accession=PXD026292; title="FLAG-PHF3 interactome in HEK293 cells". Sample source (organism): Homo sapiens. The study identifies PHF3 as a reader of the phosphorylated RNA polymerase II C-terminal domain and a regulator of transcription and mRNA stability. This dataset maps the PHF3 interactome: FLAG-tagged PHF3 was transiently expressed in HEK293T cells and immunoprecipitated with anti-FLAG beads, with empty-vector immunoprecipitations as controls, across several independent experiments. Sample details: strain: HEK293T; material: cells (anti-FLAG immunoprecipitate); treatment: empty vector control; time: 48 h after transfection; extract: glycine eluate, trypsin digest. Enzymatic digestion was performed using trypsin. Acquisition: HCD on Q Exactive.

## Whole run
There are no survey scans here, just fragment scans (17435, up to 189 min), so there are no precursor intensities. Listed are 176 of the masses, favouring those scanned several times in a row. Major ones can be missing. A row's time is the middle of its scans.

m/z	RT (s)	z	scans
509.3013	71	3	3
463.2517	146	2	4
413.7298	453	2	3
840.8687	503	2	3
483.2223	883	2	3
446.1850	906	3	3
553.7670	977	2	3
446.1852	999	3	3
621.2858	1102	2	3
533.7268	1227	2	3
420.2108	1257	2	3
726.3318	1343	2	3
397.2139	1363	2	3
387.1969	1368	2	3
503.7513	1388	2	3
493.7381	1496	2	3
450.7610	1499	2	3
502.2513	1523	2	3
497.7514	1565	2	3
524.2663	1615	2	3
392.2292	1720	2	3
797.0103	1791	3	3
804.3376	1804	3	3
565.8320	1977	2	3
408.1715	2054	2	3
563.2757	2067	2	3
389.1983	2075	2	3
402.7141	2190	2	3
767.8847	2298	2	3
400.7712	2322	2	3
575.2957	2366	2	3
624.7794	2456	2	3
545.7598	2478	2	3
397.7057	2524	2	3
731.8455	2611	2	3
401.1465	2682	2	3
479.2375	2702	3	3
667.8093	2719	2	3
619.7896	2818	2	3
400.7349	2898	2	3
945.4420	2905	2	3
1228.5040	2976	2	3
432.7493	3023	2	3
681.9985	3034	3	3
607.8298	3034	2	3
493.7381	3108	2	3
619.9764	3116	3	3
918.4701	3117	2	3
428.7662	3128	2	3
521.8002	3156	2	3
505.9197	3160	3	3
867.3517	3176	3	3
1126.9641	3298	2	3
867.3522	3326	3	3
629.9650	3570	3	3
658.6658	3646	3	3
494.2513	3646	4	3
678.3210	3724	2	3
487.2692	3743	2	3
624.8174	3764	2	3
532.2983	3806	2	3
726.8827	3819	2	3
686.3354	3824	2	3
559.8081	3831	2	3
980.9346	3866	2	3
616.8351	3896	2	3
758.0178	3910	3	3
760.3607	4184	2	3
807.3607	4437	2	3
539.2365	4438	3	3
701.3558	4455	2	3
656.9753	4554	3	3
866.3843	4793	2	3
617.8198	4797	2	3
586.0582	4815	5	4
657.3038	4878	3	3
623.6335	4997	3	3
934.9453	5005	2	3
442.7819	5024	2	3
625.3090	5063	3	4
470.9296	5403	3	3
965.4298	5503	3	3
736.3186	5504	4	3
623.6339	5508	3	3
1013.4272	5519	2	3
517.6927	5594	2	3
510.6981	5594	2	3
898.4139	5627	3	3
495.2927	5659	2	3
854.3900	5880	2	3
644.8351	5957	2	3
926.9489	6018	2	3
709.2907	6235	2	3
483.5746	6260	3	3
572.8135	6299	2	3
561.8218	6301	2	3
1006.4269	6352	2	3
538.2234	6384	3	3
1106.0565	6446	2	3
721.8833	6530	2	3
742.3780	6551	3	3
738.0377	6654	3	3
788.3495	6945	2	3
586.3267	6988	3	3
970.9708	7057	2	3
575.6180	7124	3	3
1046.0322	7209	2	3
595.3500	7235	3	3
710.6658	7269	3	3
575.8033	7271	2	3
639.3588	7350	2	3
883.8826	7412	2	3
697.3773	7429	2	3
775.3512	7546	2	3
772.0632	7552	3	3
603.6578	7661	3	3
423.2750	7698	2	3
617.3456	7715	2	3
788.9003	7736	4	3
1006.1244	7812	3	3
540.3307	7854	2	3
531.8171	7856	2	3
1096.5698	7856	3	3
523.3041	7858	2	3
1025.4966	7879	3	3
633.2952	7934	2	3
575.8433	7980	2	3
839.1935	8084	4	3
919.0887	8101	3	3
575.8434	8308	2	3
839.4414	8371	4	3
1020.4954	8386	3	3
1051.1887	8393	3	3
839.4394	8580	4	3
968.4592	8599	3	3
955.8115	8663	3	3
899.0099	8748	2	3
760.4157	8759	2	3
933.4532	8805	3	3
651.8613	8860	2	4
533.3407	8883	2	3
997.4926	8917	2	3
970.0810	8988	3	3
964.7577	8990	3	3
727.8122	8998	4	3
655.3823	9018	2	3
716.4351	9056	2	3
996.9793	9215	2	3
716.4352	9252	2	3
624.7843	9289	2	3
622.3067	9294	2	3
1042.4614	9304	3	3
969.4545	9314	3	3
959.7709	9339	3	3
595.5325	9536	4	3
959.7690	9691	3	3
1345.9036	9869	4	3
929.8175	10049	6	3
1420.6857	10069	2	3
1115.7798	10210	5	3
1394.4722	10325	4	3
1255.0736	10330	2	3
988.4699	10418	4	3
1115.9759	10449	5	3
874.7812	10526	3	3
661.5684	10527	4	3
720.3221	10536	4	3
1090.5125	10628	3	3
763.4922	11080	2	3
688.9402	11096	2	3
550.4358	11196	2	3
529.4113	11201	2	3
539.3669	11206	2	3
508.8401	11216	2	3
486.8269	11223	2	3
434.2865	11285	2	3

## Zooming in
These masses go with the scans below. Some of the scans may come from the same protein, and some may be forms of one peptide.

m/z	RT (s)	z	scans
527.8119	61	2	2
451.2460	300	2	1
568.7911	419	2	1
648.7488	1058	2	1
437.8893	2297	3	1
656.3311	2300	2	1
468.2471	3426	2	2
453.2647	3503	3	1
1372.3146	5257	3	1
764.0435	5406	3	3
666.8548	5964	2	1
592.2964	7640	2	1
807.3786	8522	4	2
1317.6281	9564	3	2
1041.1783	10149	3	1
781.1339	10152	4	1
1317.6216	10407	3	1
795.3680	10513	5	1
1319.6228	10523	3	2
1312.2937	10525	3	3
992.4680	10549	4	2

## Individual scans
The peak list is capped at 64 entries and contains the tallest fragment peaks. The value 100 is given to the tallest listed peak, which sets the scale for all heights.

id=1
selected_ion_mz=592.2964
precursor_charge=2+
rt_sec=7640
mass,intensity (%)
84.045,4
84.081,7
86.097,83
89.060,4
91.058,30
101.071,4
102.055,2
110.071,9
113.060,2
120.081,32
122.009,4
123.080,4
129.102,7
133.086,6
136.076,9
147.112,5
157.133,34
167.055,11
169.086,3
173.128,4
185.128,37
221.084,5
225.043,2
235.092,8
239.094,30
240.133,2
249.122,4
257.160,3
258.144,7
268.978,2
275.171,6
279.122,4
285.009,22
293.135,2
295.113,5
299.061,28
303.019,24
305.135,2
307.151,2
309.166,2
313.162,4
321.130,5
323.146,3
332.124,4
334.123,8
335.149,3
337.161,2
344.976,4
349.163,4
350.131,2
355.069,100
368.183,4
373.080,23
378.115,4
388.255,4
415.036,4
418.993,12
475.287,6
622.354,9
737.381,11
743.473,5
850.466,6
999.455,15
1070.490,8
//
Likeliest peptide: IAC[Methylthio]LDFSLQK
Match confidence: very high
Labelled peaks:
147.112	y1 +K
275.171	y2 +Q
388.255	y3 +L
475.287	y4 +S
622.354	y5 +F
737.381	y6 +D
850.466	y7 +L
999.455	y8 +C[Methylthio]
1070.490	y9 +A
185.128	b2 +IA
334.123	b3 +C[Methylthio]
129.102	y1-H2O
257.160	y2-H2O
258.144	y2-NH3
157.133	a2
332.124	int(DFS-H2O)
350.131	int(DFS)
378.115	int(C[Methylthio]LD)
84.045	immonium Q-NH3
84.081	immonium K-NH3
86.097	immonium L/I
101.071	immonium Q
120.081	immonium F

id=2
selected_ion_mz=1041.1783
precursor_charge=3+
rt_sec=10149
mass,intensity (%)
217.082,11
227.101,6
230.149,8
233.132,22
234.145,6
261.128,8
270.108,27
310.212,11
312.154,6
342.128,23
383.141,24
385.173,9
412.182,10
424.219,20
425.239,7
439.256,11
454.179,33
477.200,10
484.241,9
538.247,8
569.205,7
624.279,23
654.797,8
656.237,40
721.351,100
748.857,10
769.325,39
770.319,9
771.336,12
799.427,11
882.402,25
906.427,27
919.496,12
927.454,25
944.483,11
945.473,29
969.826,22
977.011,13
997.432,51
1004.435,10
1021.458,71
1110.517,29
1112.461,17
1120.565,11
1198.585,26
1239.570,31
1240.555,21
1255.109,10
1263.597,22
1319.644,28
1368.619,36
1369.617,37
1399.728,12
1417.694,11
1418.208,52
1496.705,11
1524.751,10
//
Likeliest peptide: DTAPVLEGLKEEEITKEEIDILSDAC[Methylthio]SK
Match confidence: very high
Labelled peaks:
234.145	y2 +SK
383.141	y3 +C[Methylthio]
454.179	y4 +A
569.205	y5 +D
656.237	y6 +S
769.325	y7 +L
882.402	y8 +I
997.432	y9 +D
1110.517	y10 +I
1239.570	y11 +E
1368.619	y12 +E
1496.705	y13 +K
748.857	y13^2+
1198.585	y21^2+
1319.644	y23^2+ +LE
1417.694	y25^2+ +PV
945.473	y25^3+
217.082	b2 +DT
385.173	b4 +AP
484.241	b5 +V
1120.565	b20^2+
270.108	b3-H2O
230.149	int(TK)
310.212	int(PVL)
439.256	int(PVLE)
1369.617	y12 13C

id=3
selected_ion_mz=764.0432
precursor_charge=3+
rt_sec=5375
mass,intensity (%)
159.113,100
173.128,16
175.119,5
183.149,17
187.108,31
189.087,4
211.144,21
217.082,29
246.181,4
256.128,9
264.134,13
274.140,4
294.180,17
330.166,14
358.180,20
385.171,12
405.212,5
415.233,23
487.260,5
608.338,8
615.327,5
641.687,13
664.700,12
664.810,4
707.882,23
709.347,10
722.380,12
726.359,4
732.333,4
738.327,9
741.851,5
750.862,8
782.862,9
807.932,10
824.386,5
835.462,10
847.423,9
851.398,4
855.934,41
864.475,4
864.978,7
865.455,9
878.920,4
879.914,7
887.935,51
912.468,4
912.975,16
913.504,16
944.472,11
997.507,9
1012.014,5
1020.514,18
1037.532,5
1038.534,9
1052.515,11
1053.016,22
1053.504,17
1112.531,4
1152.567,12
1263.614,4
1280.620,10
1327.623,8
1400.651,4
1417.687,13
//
Likeliest peptide: SVSELPIM[Oxidation]HQDW[Oxidation]LNGKEFK
Match confidence: high
Labelled peaks:
294.180	y2 +FK
608.338	y5 +GKE
722.380	y6 +N
835.462	y7 +L
1037.532	y8 +W[Oxidation]
1152.567	y9 +D
1280.620	y10 +Q
1417.687	y11 +H
709.347	y11^2+
782.862	y12^2+ +M[Oxidation]
887.935	y14^2+ +PI
944.472	y15^2+ +L
1052.515	y17^2+ +SE
187.108	b2 +SV
274.140	b3 +S
405.212	y3-H2O
1020.514	y8-NH3
1263.614	y10-NH3
1400.651	y11-NH3
750.862	y12-CH4SO^2+
855.934	y14-CH4SO^2+
878.920	y14-H2O^2+
912.468	y15-CH4SO^2+
256.128	b3-H2O
385.171	b4-H2O
159.113	a2
183.149	int(LP-CO)
189.087	int(SE-CO)
211.144	int(LP)
217.082	int(SE)
330.166	int(SEL)
358.180	int(PIM[Oxidation])
1053.016	y17^2+ 13C

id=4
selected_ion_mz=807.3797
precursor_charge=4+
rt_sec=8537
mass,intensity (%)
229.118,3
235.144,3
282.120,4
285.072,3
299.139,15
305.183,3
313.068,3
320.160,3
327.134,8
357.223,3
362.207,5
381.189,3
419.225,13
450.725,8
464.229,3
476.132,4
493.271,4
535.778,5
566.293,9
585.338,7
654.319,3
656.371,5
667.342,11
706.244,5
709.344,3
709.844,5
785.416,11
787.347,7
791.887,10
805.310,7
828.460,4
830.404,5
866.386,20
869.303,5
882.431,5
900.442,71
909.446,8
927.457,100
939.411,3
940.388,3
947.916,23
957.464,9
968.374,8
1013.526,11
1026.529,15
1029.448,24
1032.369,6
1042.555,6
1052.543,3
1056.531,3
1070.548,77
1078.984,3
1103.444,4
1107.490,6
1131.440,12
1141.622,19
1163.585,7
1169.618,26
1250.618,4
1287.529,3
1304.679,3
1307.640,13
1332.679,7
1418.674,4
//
Likeliest peptide: ISRVEAEDVGVYYC[Methylthio]AN[Deamidated]LQELPYTFGGGTK
Match confidence: moderate
Close rivals: ISRVEAEDVGVYYC[Methylthio]ANLQ[Deamidated]ELPYTFGGGTK, very low
Labelled peaks, taking the likeliest candidate:
305.183	y3 +GTK
362.207	y4 +G
419.225	y5 +G
566.293	y6 +F
667.342	y7 +T
830.404	y8 +Y
927.457	y9 +P
464.229	y9^2+
357.223	b3 +ISR
585.338	b5 +VE
656.371	b6 +A
785.416	b7 +E
900.442	b8 +D
450.725	b8^2+
1056.531	b10 +VG
909.446	y9-H2O
882.431	b8-H2O
229.118	int(VE)
285.072	int(YC[Methylthio]-CO)
299.139	int(YY-CO)
313.068	int(YC[Methylthio])
320.160	int(GVY)
327.134	int(YY)
476.132	int(YYC[Methylthio])

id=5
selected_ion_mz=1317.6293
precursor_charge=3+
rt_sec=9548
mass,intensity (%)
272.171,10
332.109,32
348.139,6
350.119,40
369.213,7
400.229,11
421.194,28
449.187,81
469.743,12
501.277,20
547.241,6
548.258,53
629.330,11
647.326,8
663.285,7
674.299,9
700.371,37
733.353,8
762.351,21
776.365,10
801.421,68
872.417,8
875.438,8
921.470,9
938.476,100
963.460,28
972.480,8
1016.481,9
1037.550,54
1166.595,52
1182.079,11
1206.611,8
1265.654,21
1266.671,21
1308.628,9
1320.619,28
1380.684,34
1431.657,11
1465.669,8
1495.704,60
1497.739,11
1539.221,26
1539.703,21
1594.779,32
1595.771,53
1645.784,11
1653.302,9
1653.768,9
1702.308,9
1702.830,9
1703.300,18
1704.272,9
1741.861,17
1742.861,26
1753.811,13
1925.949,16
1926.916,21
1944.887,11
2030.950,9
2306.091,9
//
Likeliest peptide: VTC[Methylthio]VVVDISKDDPEVQFSW[Oxidation]FVDDVEVHTAQTQPR
Match confidence: moderate
Labelled peaks:
272.171	y2 +PR
400.229	y3 +Q
501.277	y4 +T
629.330	y5 +Q
700.371	y6 +A
801.421	y7 +T
938.476	y8 +H
469.743	y8^2+
1037.550	y9 +V
1166.595	y10 +E
1265.654	y11 +V
1380.684	y12 +D
1495.704	y13 +D
1594.779	y14 +V
1741.861	y15 +F
2030.950	y17 +SW[Oxidation]
2306.091	y19 +QF
1702.308	y29^2+
350.119	b3 +VTC[Methylthio]
449.187	b4 +V
548.258	b5 +V
647.326	b6 +V
762.351	b7 +D
875.438	b8 +I
1320.619	b12
1645.784	b15 +PEV
1926.916	y16-NH3
963.460	y16-H2O^2+
332.109	b3-H2O
421.194	a4
348.139	int(C[Methylthio]VV)
1595.771	y14 13C
1742.861	y15 13C

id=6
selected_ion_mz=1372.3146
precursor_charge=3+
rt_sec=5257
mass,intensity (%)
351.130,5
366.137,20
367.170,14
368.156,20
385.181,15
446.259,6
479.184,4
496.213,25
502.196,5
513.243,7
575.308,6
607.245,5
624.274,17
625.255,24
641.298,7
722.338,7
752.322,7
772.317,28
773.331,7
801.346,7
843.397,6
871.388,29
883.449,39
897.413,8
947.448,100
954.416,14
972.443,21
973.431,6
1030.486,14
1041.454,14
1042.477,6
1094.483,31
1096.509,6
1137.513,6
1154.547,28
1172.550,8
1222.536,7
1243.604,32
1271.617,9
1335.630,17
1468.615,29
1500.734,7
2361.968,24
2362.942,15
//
Likeliest peptide: TQHEEFVTSLAQQQQQQQQQQQQLQM[Oxidation]PQM[Oxidation]EAEVK
Match confidence: high
Labelled peaks:
446.259	y4
575.308	y5 +E
722.338	y6 +M[Oxidation]
947.448	y8 +PQ
1094.483	y9 +M[Oxidation]
1222.536	y10 +Q
1335.630	y11 +L
367.170	b3 +TQH
496.213	b4 +E
625.255	b5 +E
772.317	b6 +F
871.388	b7 +V
972.443	b8 +T
1172.550	b10 +SL
1243.604	b11 +A
883.449	y8-CH4SO
1030.486	y9-CH4SO
1271.617	y11-CH4SO
479.184	b4-NH3
607.245	b5-H2O
954.416	b8-H2O
1041.454	b9-H2O
1154.547	b10-H2O
843.397	a7
385.181	int(QQQ)
502.196	int(PQM[Oxidation]E)
513.243	int(QQQQ)

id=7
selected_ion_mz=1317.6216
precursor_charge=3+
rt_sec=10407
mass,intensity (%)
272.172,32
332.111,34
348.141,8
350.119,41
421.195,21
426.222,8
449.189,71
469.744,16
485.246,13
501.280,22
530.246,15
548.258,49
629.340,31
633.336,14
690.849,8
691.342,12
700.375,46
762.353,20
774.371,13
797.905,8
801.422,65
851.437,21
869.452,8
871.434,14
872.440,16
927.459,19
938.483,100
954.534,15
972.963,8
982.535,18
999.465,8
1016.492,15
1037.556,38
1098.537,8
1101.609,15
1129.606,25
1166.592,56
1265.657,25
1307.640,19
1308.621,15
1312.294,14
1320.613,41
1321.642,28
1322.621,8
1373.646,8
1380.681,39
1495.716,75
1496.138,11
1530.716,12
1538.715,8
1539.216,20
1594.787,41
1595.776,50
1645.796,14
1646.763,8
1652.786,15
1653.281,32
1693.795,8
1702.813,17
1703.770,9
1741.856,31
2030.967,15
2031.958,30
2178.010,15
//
Likeliest peptide: VTC[Methylthio]VVVDISKDDPEVQFSW[Oxidation]FVDDVEVHTAQTQPR
Match confidence: moderate
Labelled peaks:
272.172	y2 +PR
501.280	y4 +TQ
629.340	y5 +Q
700.375	y6 +A
801.422	y7 +T
938.483	y8 +H
469.744	y8^2+
1037.556	y9 +V
1166.592	y10 +E
1265.657	y11 +V
633.336	y11^2+
1380.681	y12 +D
690.849	y12^2+
1495.716	y13 +D
1594.787	y14 +V
797.905	y14^2+
1741.856	y15 +F
871.434	y15^2+
2030.967	y17 +SW[Oxidation]
2178.010	y18 +F
1373.646	y23^2+
1538.715	y26^2+ +SKD
1652.786	y28^2+ +DI
350.119	b3 +VTC[Methylthio]
449.189	b4 +V
548.258	b5 +V
762.353	b7 +VD
1320.613	b12
1645.796	b15 +PEV
1693.795	y29-NH3^2+
332.111	b3-H2O
530.246	b5-H2O
421.195	a4
348.141	int(C[Methylthio]VV)
1539.216	y26^2+ 13C
1653.281	y28^2+ 13C
2031.958	y17 13C

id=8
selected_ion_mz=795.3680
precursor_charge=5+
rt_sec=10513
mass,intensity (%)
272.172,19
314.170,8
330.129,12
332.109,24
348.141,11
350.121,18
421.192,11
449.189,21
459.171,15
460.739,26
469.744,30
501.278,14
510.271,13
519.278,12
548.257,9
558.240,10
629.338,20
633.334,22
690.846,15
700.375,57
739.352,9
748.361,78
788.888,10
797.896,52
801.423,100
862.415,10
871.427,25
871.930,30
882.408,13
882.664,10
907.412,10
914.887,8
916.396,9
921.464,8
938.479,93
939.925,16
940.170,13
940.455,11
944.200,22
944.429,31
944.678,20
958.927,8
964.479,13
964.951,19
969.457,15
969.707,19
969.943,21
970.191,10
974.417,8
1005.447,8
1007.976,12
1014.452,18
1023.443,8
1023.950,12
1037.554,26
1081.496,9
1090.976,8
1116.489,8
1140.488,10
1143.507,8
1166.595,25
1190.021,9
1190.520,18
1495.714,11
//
Likeliest peptide: VTC[Methylthio]VVVDISKDDPEVQFSWFVDDVEVHTAQTQPR with a calcium ion in place of two protons (+37.947 Da); the site is not settled
Match confidence: high
Labelled peaks:
272.172	y2 +PR
501.278	y4 +TQ
629.338	y5 +Q
700.375	y6 +A
801.423	y7 +T
938.479	y8 +H
469.744	y8^2+
1037.554	y9 +V
519.278	y9^2+
1166.595	y10 +E
633.334	y11^2+ +V
690.846	y12^2+ +D
1495.714	y13 +D
748.361	y13^2+
797.896	y14^2+ +V
871.427	y15^2+ +F
964.479	y16^2+ +W
1007.976	y17^2+ +S
350.121	b3 +VTC[Methylthio]
449.189	b4 +V
548.257	b5 +V
1023.443	b18^2+
1116.489	b19^2+ +W
1190.021	b20^2+ +F
460.739	y8-H2O^2+
510.271	y9-H2O^2+
739.352	y13-H2O^2+
788.888	y14-H2O^2+
332.109	b3-H2O
1014.452	b18-H2O^2+
421.192	a4
330.129	int(VDD)
348.141	int(C[Methylthio]VV)
459.171	int(DDVE)
871.930	y15^2+ 13C
1023.950	b18^2+ 13C
1190.520	b20^2+ 13C

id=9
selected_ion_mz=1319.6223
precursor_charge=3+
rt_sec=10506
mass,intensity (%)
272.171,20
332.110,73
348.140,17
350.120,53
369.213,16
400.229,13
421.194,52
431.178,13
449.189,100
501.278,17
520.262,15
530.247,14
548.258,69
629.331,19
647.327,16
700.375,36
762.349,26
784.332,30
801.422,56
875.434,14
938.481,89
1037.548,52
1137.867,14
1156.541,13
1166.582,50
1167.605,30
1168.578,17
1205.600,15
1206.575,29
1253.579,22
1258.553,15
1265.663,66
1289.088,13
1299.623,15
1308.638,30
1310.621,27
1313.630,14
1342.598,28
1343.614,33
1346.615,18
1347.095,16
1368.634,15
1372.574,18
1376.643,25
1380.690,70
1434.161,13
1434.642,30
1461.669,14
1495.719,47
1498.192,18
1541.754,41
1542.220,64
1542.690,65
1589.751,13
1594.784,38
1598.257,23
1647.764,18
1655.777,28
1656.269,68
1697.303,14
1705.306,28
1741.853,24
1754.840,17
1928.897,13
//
Against scan 8, the neutral mass is about 15.96 Da lighter. Recurring here: scan 8's y4, y5, y6, y7, y8, y9, y10 and y13.
Likeliest peptide: VTC[Methylthio]VVVDISKDDPEVQFSWFVDDVEVHTAQTQPR + a sodium ion in place of a proton (+21.982 Da) (site open)
Match confidence: high
Labelled peaks:
272.171	y2 +PR
400.229	y3 +Q
501.278	y4 +T
629.331	y5 +Q
700.375	y6 +A
801.422	y7 +T
938.481	y8 +H
1037.548	y9 +V
1166.582	y10 +E
1265.663	y11 +V
1380.690	y12 +D
1495.719	y13 +D
1594.784	y14 +V
1741.853	y15 +F
1376.643	y23^2+
1434.161	y24^2+ +D
1498.192	y25^2+ +K
1598.257	y27^2+ +IS
1655.777	y28^2+ +D
1705.306	y29^2+ +V
1754.840	y30^2+ +V
350.120	b3 +VTC[Methylthio]
449.189	b4 +V
548.258	b5 +V
647.327	b6 +V
762.349	b7 +D
875.434	b8 +I
1205.600	b11 +SKD
1342.598	b12 +D[Cation:Na]
1289.088	b22^2+
1346.615	b23^2+ +D
1299.623	y22-NH3^2+
1589.751	y27-NH3^2+
332.110	b3-H2O
431.178	b4-H2O
530.247	b5-H2O
1656.269	b29-NH3^2+
421.194	a4
520.262	a5
1313.630	p-H2O^3+
348.140	int(C[Methylthio]VV)

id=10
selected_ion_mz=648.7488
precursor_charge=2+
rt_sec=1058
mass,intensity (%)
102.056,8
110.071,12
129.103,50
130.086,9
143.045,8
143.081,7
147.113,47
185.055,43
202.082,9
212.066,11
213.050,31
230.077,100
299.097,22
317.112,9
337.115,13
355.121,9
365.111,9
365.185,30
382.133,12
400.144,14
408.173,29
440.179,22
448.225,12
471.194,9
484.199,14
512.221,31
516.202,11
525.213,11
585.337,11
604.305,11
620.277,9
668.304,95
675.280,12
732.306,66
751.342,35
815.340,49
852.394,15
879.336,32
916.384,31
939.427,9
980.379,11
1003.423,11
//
Likeliest peptide: DNSTM[Oxidation]GYM[Dioxidation]MAK
Match confidence: low
Close rivals: DNSTM[Oxidation]GYMM[Dioxidation]AK, very low
Labelled peaks, taking the likeliest candidate:
147.113	y1 +K
512.221	y4 +M[Dioxidation]MA
675.280	y5 +Y
732.306	y6 +G
879.336	y7 +M[Oxidation]
440.179	y7^2+
980.379	y8 +T
230.077	b2 +DN
317.112	b3 +S
129.103	y1-H2O
130.086	y1-NH3
815.340	y7-CH4SO
408.173	y7-CH4SO^2+
916.384	y8-CH4SO
1003.423	y9-CH4SO
525.213	y9-H2O^2+
212.066	b2-H2O
213.050	b2-NH3
299.097	b3-H2O
400.144	b4-H2O
202.082	a2

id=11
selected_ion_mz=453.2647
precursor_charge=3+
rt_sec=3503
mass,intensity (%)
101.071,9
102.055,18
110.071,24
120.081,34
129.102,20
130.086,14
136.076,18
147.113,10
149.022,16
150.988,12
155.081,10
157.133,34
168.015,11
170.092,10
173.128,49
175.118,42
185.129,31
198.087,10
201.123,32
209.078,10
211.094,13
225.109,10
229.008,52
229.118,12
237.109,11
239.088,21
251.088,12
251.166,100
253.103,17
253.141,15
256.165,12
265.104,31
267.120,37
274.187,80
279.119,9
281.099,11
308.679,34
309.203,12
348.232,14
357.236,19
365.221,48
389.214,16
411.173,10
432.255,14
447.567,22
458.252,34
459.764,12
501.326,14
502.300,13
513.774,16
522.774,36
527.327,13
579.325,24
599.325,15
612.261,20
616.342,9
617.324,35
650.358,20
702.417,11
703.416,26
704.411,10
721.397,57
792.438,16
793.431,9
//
Likeliest peptide: RKLETLDLDVR
Match confidence: high
Labelled peaks:
175.118	y1 +R
274.187	y2 +V
389.214	y3 +D
502.300	y4 +L
617.324	y5 +D
527.327	b4
102.055	immonium E

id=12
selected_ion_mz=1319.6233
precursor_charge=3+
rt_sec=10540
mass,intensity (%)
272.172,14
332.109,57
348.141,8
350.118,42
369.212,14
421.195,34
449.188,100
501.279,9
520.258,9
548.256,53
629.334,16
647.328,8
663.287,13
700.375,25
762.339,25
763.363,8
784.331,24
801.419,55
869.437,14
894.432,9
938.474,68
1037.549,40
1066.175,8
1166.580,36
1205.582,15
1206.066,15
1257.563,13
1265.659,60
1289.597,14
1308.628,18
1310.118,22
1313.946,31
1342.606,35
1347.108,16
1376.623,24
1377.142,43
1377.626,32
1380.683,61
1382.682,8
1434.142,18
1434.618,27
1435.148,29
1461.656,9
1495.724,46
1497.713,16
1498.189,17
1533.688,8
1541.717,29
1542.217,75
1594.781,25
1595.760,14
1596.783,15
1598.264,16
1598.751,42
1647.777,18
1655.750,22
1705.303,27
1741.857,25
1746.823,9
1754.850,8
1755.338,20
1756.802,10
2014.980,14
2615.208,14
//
Same precursor as scan 9. The peaks in common include scan 9's y15, y23^2+, y24^2+, y25^2+, y27^2+, y28^2+, y29^2+ and y30^2+.
Likeliest peptide: VTC[Methylthio]VVVDISKDDPEVQFSWFVDDVEVHTAQTQPR with a sodium ion in place of a proton (+21.982 Da) (unlocalised)
Match confidence: high
Labelled peaks:
272.172	y2 +PR
501.279	y4 +TQ
629.334	y5 +Q
700.375	y6 +A
801.419	y7 +T
938.474	y8 +H
1037.549	y9 +V
1166.580	y10 +E
1265.659	y11 +V
1380.683	y12 +D
1495.724	y13 +D
1594.781	y14 +V
1741.857	y15 +F
2014.980	y17 +SW
2615.208	y22
1376.623	y23^2+ +D[Cation:Na]
1434.142	y24^2+ +D
1498.189	y25^2+ +K
1541.717	y26^2+ +S
1598.264	y27^2+ +I
1655.750	y28^2+ +D
1705.303	y29^2+ +V
1754.850	y30^2+ +V
350.118	b3 +VTC[Methylthio]
449.188	b4 +V
548.256	b5 +V
647.328	b6 +V
762.339	b7 +D
1205.582	b11
1342.606	b12 +D[Cation:Na]
332.109	b3-H2O
663.287	b12-NH3^2+
421.195	a4
520.258	a5
1313.946	p-NH3^3+
348.141	int(C[Methylthio]VV)
1542.217	y26^2+ 13C
1755.338	y30^2+ 13C

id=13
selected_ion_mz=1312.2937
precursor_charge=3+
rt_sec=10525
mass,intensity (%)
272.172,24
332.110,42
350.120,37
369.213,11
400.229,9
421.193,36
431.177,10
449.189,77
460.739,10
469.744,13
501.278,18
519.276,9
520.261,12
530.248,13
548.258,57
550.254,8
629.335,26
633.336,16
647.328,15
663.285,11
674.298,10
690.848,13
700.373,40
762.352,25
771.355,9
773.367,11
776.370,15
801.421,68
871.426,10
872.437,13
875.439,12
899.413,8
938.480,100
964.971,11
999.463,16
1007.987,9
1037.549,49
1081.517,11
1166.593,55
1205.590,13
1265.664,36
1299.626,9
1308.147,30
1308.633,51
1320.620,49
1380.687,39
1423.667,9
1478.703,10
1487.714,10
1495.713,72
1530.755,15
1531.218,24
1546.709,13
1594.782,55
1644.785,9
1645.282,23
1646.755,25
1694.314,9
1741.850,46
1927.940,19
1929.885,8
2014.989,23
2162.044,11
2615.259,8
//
Compared with scan 9, this peptide measures about 21.99 Da lighter. The peaks in common include that scan's y8, y9, y10, y11, y12, y13, y14 and y15. Moved by the same mass, divided by the ion's charge: scan 9's b12 to 1320.620, y28^2+ to 1644.785, y29^2+ to 1694.314.
Likeliest peptide: VTC[Methylthio]VVVDISKDDPEVQFSWFVDDVEVHTAQTQPR
Match confidence: very high
Labelled peaks:
272.172	y2 +PR
400.229	y3 +Q
501.278	y4 +T
629.335	y5 +Q
700.373	y6 +A
801.421	y7 +T
938.480	y8 +H
469.744	y8^2+
1037.549	y9 +V
519.276	y9^2+
1166.593	y10 +E
1265.664	y11 +V
633.336	y11^2+
1380.687	y12 +D
690.848	y12^2+
1495.713	y13 +D
1594.782	y14 +V
1741.850	y15 +F
871.426	y15^2+
1927.940	y16 +W
1007.987	y17^2+ +S
2162.044	y18 +F
1081.517	y18^2+
2615.259	y22
1644.785	y28^2+
1694.314	y29^2+ +V
350.120	b3 +VTC[Methylthio]
449.189	b4 +V
548.258	b5 +V
647.328	b6 +V
762.352	b7 +D
875.439	b8 +I
1205.590	b11 +SKD
1320.620	b12 +D
1546.709	b14 +PE
460.739	y8-H2O^2+
999.463	y17-NH3^2+
1299.626	y22-NH3^2+
332.110	b3-H2O
431.177	b4-H2O
530.248	b5-H2O
421.193	a4
520.261	a5
1645.282	y28^2+ 13C

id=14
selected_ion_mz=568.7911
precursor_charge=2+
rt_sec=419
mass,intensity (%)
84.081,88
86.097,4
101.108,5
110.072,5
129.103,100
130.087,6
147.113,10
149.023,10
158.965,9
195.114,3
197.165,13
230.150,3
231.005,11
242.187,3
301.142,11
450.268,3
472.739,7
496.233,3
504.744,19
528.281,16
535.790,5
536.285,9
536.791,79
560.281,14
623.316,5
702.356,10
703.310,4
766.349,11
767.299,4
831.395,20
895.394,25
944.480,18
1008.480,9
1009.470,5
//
Likeliest peptide: KIEHDVVM[Oxidation]K plus a sodium ion in place of a proton (+21.982 Da), site not determined
Match confidence: high
Labelled peaks:
147.113	y1 +K
766.349	y6
895.394	y7 +E
1008.480	y8 +I
504.744	y8^2+
242.187	b2 +KI
129.103	y1-H2O
130.087	y1-NH3
230.150	y2-CH4SO
702.356	y6-CH4SO
831.395	y7-CH4SO
944.480	y8-CH4SO
496.233	y8-NH3^2+
101.108	a1
536.791	p-CH4SO^2+
560.281	p-NH3^2+
84.081	immonium K-NH3
86.097	immonium L/I
110.072	immonium H

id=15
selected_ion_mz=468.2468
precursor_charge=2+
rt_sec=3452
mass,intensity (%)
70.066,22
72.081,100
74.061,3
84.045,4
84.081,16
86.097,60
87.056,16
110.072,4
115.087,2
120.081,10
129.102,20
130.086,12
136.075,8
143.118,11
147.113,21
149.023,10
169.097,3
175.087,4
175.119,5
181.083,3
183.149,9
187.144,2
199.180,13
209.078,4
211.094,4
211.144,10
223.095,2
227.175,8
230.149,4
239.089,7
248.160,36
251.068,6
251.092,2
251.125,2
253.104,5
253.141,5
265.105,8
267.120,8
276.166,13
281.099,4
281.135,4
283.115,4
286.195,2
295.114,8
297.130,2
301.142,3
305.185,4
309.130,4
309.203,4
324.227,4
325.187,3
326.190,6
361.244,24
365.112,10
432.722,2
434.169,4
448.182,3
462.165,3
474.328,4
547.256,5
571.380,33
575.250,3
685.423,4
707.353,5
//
Likeliest peptide: VC[Trioxidation]NPIITK
Match confidence: high
Labelled peaks:
147.113	y1 +K
248.160	y2 +T
361.244	y3 +I
474.328	y4 +I
571.380	y5 +P
286.195	y5^2+
685.423	y6 +N
251.068	b2 +VC[Trioxidation]
365.112	b3 +N
462.165	b4 +P
575.250	b5 +I
129.102	y1-H2O
130.086	y1-NH3
230.149	y2-H2O
434.169	a4
547.256	a5
183.149	int(PI-CO)
199.180	int(II-CO)
211.144	int(PI)
227.175	int(II)
324.227	int(PII)
325.187	int(NPI)
70.066	immonium P
72.081	immonium V
74.061	immonium T
84.081	immonium K-NH3
86.097	immonium L/I
87.056	immonium N

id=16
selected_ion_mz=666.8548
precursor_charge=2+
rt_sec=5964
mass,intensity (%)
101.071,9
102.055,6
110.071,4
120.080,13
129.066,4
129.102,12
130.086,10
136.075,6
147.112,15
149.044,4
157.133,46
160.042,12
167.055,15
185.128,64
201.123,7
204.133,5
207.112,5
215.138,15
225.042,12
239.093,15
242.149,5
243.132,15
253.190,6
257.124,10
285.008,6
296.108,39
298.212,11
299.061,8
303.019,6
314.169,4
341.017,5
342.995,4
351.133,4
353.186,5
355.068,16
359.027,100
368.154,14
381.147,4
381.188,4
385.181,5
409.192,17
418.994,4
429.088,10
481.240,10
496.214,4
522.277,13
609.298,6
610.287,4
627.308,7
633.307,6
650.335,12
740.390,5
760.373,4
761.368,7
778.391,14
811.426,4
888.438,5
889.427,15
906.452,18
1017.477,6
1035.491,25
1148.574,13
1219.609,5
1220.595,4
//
Likeliest peptide: LALEQQQLIC[Methylthio]K
Match confidence: very high
Labelled peaks:
147.112	y1 +K
296.108	y2 +C[Methylthio]
409.192	y3 +I
522.277	y4 +L
650.335	y5 +Q
778.391	y6 +Q
906.452	y7 +Q
1035.491	y8 +E
1148.574	y9 +L
1219.609	y10 +A
185.128	b2 +LA
298.212	b3 +L
811.426	b7
129.102	y1-H2O
130.086	y1-NH3
633.307	y5-NH3
761.368	y6-NH3
381.188	y6-NH3^2+
889.427	y7-NH3
1017.477	y8-H2O
157.133	a2
215.138	int(LE-CO)
242.149	int(QL)
243.132	int(LE)
257.124	int(QQ)
314.169	int(ALE)
385.181	int(QQQ)
101.071	immonium Q
102.055	immonium E

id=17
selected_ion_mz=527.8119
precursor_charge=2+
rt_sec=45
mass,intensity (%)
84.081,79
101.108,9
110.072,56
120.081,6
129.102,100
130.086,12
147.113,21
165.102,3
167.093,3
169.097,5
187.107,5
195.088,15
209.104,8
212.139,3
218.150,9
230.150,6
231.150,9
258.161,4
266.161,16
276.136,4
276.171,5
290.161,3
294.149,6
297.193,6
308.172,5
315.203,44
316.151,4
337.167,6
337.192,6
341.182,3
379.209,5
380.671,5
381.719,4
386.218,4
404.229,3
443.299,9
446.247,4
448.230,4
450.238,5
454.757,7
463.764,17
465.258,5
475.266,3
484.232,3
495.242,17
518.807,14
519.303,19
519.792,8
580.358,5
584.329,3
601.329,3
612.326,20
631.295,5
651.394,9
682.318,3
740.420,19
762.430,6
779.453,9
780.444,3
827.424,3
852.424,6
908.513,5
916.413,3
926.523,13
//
Likeliest peptide: KFQAHKPAK
Match confidence: very high
Labelled peaks:
147.113	y1 +K
218.150	y2 +A
315.203	y3 +P
443.299	y4 +K
580.358	y5 +H
651.394	y6 +A
779.453	y7 +Q
926.523	y8 +F
463.764	y8^2+
276.171	b2 +KF
404.229	b3 +Q
475.266	b4 +A
612.326	b5 +H
740.420	b6 +K
908.513	b8 +PA
454.757	b8^2+
129.102	y1-H2O
130.086	y1-NH3
297.193	y3-H2O
762.430	y7-NH3
381.719	y7-NH3^2+
258.161	b2-H2O
386.218	b3-H2O
446.247	b8-NH3^2+
101.108	a1
584.329	a5
518.807	p-H2O^2+
519.303	p-NH3^2+
169.097	int(PA)
209.104	int(AH)
266.161	int(HK)
276.136	int(FQ)
465.258	int(QAHK)
484.232	int(FQAH)
84.081	immonium K-NH3
110.072	immonium H
120.081	immonium F

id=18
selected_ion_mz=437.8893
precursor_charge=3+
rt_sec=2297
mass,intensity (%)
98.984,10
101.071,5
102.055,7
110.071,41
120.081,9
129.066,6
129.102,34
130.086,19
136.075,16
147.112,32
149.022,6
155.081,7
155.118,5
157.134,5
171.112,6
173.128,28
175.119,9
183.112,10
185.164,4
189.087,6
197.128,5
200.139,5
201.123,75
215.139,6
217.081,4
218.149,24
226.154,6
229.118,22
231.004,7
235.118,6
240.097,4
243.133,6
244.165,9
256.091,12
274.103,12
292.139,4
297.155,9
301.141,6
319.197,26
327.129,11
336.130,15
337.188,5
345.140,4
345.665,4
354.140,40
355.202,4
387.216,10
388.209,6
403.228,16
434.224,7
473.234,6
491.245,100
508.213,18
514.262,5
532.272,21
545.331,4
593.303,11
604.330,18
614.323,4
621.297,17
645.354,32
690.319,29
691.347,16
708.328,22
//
Likeliest peptide: SEHPGLSIGDTAK
Match confidence: very high
Labelled peaks:
147.112	y1 +K
218.149	y2 +A
319.197	y3 +T
434.224	y4 +D
491.245	y5 +G
604.330	y6 +I
217.081	b2 +SE
354.140	b3 +H
508.213	b5 +PG
621.297	b6 +L
708.328	b7 +S
129.102	y1-H2O
130.086	y1-NH3
200.139	y2-H2O
201.123	y2-NH3
473.234	y5-H2O
336.130	b3-H2O
690.319	b7-H2O
345.665	b7-H2O^2+
189.087	a2
593.303	a6
155.081	int(PG)
171.112	int(GL)
235.118	int(HP)
256.091	int(GDT-H2O)
274.103	int(GDT)
292.139	int(HPG)
345.140	int(GDTA)
102.055	immonium E
110.071	immonium H

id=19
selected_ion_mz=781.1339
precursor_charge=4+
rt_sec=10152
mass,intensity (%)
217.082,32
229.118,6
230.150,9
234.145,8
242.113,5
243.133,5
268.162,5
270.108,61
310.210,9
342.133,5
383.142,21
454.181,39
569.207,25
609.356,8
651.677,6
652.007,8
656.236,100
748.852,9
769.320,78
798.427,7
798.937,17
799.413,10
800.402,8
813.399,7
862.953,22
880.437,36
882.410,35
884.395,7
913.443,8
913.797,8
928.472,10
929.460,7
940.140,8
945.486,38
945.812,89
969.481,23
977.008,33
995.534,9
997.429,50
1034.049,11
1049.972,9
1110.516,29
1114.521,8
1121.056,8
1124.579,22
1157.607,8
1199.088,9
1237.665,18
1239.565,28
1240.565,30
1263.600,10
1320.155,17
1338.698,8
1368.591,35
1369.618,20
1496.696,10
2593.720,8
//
Same neutral mass as scan 2, in a different charge state and at about the same time. Shared peaks include that scan's y8, y9, y10, y11, y12, y13, y13^2+ and y25^3+.
Likeliest peptide: DTAPVLEGLKEEEITKEEIDILSDAC[Methylthio]SK
Match confidence: very high
Labelled peaks:
234.145	y2 +SK
383.142	y3 +C[Methylthio]
454.181	y4 +A
569.207	y5 +D
656.236	y6 +S
769.320	y7 +L
882.410	y8 +I
997.429	y9 +D
1110.516	y10 +I
1239.565	y11 +E
1368.591	y12 +E
1496.696	y13 +K
748.852	y13^2+
945.486	y25^3+
217.082	b2 +DT
913.797	b25^3+
270.108	b3-H2O
229.118	int(ID)
230.150	int(TK)
243.133	int(LE)
310.210	int(PVL)
609.356	int(PVLEGL)
1240.565	y11 13C

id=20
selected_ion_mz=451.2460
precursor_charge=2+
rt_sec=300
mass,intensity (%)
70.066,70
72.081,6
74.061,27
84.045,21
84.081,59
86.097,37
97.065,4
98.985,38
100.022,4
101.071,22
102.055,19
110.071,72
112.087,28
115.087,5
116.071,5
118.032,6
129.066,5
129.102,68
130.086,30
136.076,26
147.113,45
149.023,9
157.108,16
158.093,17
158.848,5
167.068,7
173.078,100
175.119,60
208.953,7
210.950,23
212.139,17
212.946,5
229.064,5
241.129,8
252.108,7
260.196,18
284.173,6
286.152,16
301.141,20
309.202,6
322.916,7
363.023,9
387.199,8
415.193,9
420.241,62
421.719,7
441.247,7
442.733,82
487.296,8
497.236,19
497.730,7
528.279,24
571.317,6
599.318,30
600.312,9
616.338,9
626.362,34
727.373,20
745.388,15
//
Likeliest peptide: REELAQR
Match confidence: very high
Labelled peaks:
175.119	y1 +R
487.296	y4 +LAQ
616.338	y5 +E
745.388	y6 +E
286.152	b2 +RE
415.193	b3 +E
528.279	b4 +L
599.318	b5 +A
727.373	b6 +Q
157.108	y1-H2O
158.093	y1-NH3
387.199	a3
571.317	a5
442.733	p-NH3^2+
84.045	immonium E-H2O
86.097	immonium L/I
101.071	immonium Q
102.055	immonium E
112.087	immonium R-NH3

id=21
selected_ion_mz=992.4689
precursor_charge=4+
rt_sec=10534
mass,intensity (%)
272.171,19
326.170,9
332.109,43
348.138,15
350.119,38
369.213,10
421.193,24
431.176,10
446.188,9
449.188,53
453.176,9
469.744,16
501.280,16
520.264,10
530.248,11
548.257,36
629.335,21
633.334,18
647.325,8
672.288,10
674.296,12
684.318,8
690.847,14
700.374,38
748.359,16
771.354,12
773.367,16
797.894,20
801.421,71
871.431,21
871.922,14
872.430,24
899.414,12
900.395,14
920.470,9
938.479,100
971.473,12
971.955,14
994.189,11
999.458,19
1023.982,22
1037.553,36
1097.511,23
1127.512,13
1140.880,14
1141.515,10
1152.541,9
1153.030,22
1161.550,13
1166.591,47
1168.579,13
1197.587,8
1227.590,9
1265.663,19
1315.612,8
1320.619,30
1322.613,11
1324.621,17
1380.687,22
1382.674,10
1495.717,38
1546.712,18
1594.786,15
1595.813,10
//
Compared with scan 13, this peptide measures about 31.99 Da heavier. The peaks in common include scan 13's y10, y11, y11^2+, y12, y12^2+, y13, y14 and y15^2+. Shifted by that mass, divided by the ion's charge: scan 13's y17^2+ to 1023.982, y18^2+ to 1097.511.
Likeliest peptide: VTC[Methylthio]VVVDISKDDPEVQFSW[Dioxidation]FVDDVEVHTAQTQPR
Match confidence: high
Labelled peaks:
272.171	y2 +PR
501.280	y4 +TQ
629.335	y5 +Q
700.374	y6 +A
801.421	y7 +T
938.479	y8 +H
469.744	y8^2+
1037.553	y9 +V
1166.591	y10 +E
1265.663	y11 +V
633.334	y11^2+
1380.687	y12 +D
690.847	y12^2+
1495.717	y13 +D
748.359	y13^2+
1594.786	y14 +V
797.894	y14^2+
871.431	y15^2+ +F
1023.982	y17^2+ +SW[Dioxidation]
1097.511	y18^2+ +F
1161.550	y19^2+ +Q
350.119	b3 +VTC[Methylthio]
449.188	b4 +V
548.257	b5 +V
647.325	b6 +V
1320.619	b12
1546.712	b14 +PE
920.470	y8-H2O
971.955	y16-NH3^2+
1152.541	y19-H2O^2+
1153.030	y19-NH3^2+
1315.612	y22-NH3^2+
332.109	b3-H2O
431.176	b4-H2O
530.248	b5-H2O
421.193	a4
520.264	a5
326.170	int(PEV)
446.188	int(SKDD)
453.176	int(FSW[Dioxidation])

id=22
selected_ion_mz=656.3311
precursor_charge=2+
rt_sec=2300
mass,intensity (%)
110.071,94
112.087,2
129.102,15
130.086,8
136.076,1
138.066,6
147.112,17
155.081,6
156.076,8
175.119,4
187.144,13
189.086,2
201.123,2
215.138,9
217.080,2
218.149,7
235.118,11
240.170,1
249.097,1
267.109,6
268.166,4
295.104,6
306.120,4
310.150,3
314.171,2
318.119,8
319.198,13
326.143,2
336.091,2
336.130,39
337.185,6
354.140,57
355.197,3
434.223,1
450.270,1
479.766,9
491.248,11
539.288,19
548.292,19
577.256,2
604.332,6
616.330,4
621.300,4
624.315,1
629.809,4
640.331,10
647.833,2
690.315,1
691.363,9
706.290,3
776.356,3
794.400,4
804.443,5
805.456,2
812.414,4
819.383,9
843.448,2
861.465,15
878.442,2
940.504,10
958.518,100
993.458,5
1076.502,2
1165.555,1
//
The same neutral mass as scan 18, at another charge and at about the same time. Shared peaks include scan 18's b3, b6, y1, y2, y3, y4, y5 and y6.
Likeliest peptide: SEHPGLSIGDTAK
Match confidence: very high
Labelled peaks:
147.112	y1 +K
218.149	y2 +A
319.198	y3 +T
434.223	y4 +D
491.248	y5 +G
604.332	y6 +I
691.363	y7 +S
804.443	y8 +L
861.465	y9 +G
958.518	y10 +P
479.766	y10^2+
548.292	y11^2+ +H
217.080	b2 +SE
354.140	b3 +H
621.300	b6 +PGL
878.442	b9 +SIG
993.458	b10 +D
1165.555	b12 +TA
129.102	y1-H2O
130.086	y1-NH3
201.123	y2-NH3
337.185	y7-H2O^2+
843.448	y9-H2O
940.504	y10-H2O
539.288	y11-H2O^2+
336.130	b3-H2O
690.315	b7-H2O
1076.502	b11-H2O
189.086	a2
326.143	a3
155.081	int(PG)
235.118	int(HP)
249.097	int(EH-H2O)
267.109	int(EH)
268.166	int(PGL)
355.197	int(PGLS)
110.071	immonium H

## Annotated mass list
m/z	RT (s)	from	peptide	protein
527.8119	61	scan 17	KFQAHKPAK	C19orf53
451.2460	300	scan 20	REELAQR	MAP7 (or a close relative)
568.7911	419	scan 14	KIEHDVVM[Oxidation]K with a sodium ion in place of a proton (+21.982 Da) (unlocalised)	C19orf53
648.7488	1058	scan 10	DNSTM[Oxidation]GYM[Dioxidation]MAK (site uncertain)	HSP90AB1 (or a close relative)
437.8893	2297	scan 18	SEHPGLSIGDTAK	HMGB2
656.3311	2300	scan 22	SEHPGLSIGDTAK	HMGB2
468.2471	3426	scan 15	VC[Trioxidation]NPIITK	HSPA8
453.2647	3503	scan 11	RKLETLDLDVR	CCNT2
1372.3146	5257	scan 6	TQHEEFVTSLAQQQQQQQQQQQQLQM[Oxidation]PQM[Oxidation]EAEVK	CHERP
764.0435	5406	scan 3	SVSELPIM[Oxidation]HQDW[Oxidation]LNGKEFK	-
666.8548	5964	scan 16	LALEQQQLIC[Methylthio]K	CHERP
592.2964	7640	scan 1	IAC[Methylthio]LDFSLQK	TCP1
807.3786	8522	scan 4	ISRVEAEDVGVYYC[Methylthio]AN[Deamidated]LQELPYTFGGGTK (uncertain)	-
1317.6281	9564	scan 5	VTC[Methylthio]VVVDISKDDPEVQFSW[Oxidation]FVDDVEVHTAQTQPR (uncertain)	-
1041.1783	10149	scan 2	DTAPVLEGLKEEEITKEEIDILSDAC[Methylthio]SK	LETM1
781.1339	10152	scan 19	DTAPVLEGLKEEEITKEEIDILSDAC[Methylthio]SK	LETM1
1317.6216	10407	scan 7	VTC[Methylthio]VVVDISKDDPEVQFSW[Oxidation]FVDDVEVHTAQTQPR (uncertain)	-
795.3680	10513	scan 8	VTC[Methylthio]VVVDISKDDPEVQFSWFVDDVEVHTAQTQPR, carrying a calcium ion in place of two protons (+37.947 Da) at an undetermined site	-
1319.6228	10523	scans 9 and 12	VTC[Methylthio]VVVDISKDDPEVQFSWFVDDVEVHTAQTQPR plus a sodium ion in place of a proton (+21.982 Da), site not determined	-
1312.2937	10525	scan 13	VTC[Methylthio]VVVDISKDDPEVQFSWFVDDVEVHTAQTQPR	-
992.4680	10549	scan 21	VTC[Methylthio]VVVDISKDDPEVQFSW[Dioxidation]FVDDVEVHTAQTQPR	-

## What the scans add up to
- Scans 6 and 16: 2 peptides of Calcium homeostasis endoplasmic reticulum protein (CHERP, Q8IWX8). These scans cover residues 60-70 and 319-352 of its 916 residues.
- Scans 14 and 17: 2 peptides of Leydig cell tumor 10 kDa protein homolog (C19orf53, Q9UNZ5). These scans cover residues 7-15 and 60-68 of its 99 residues.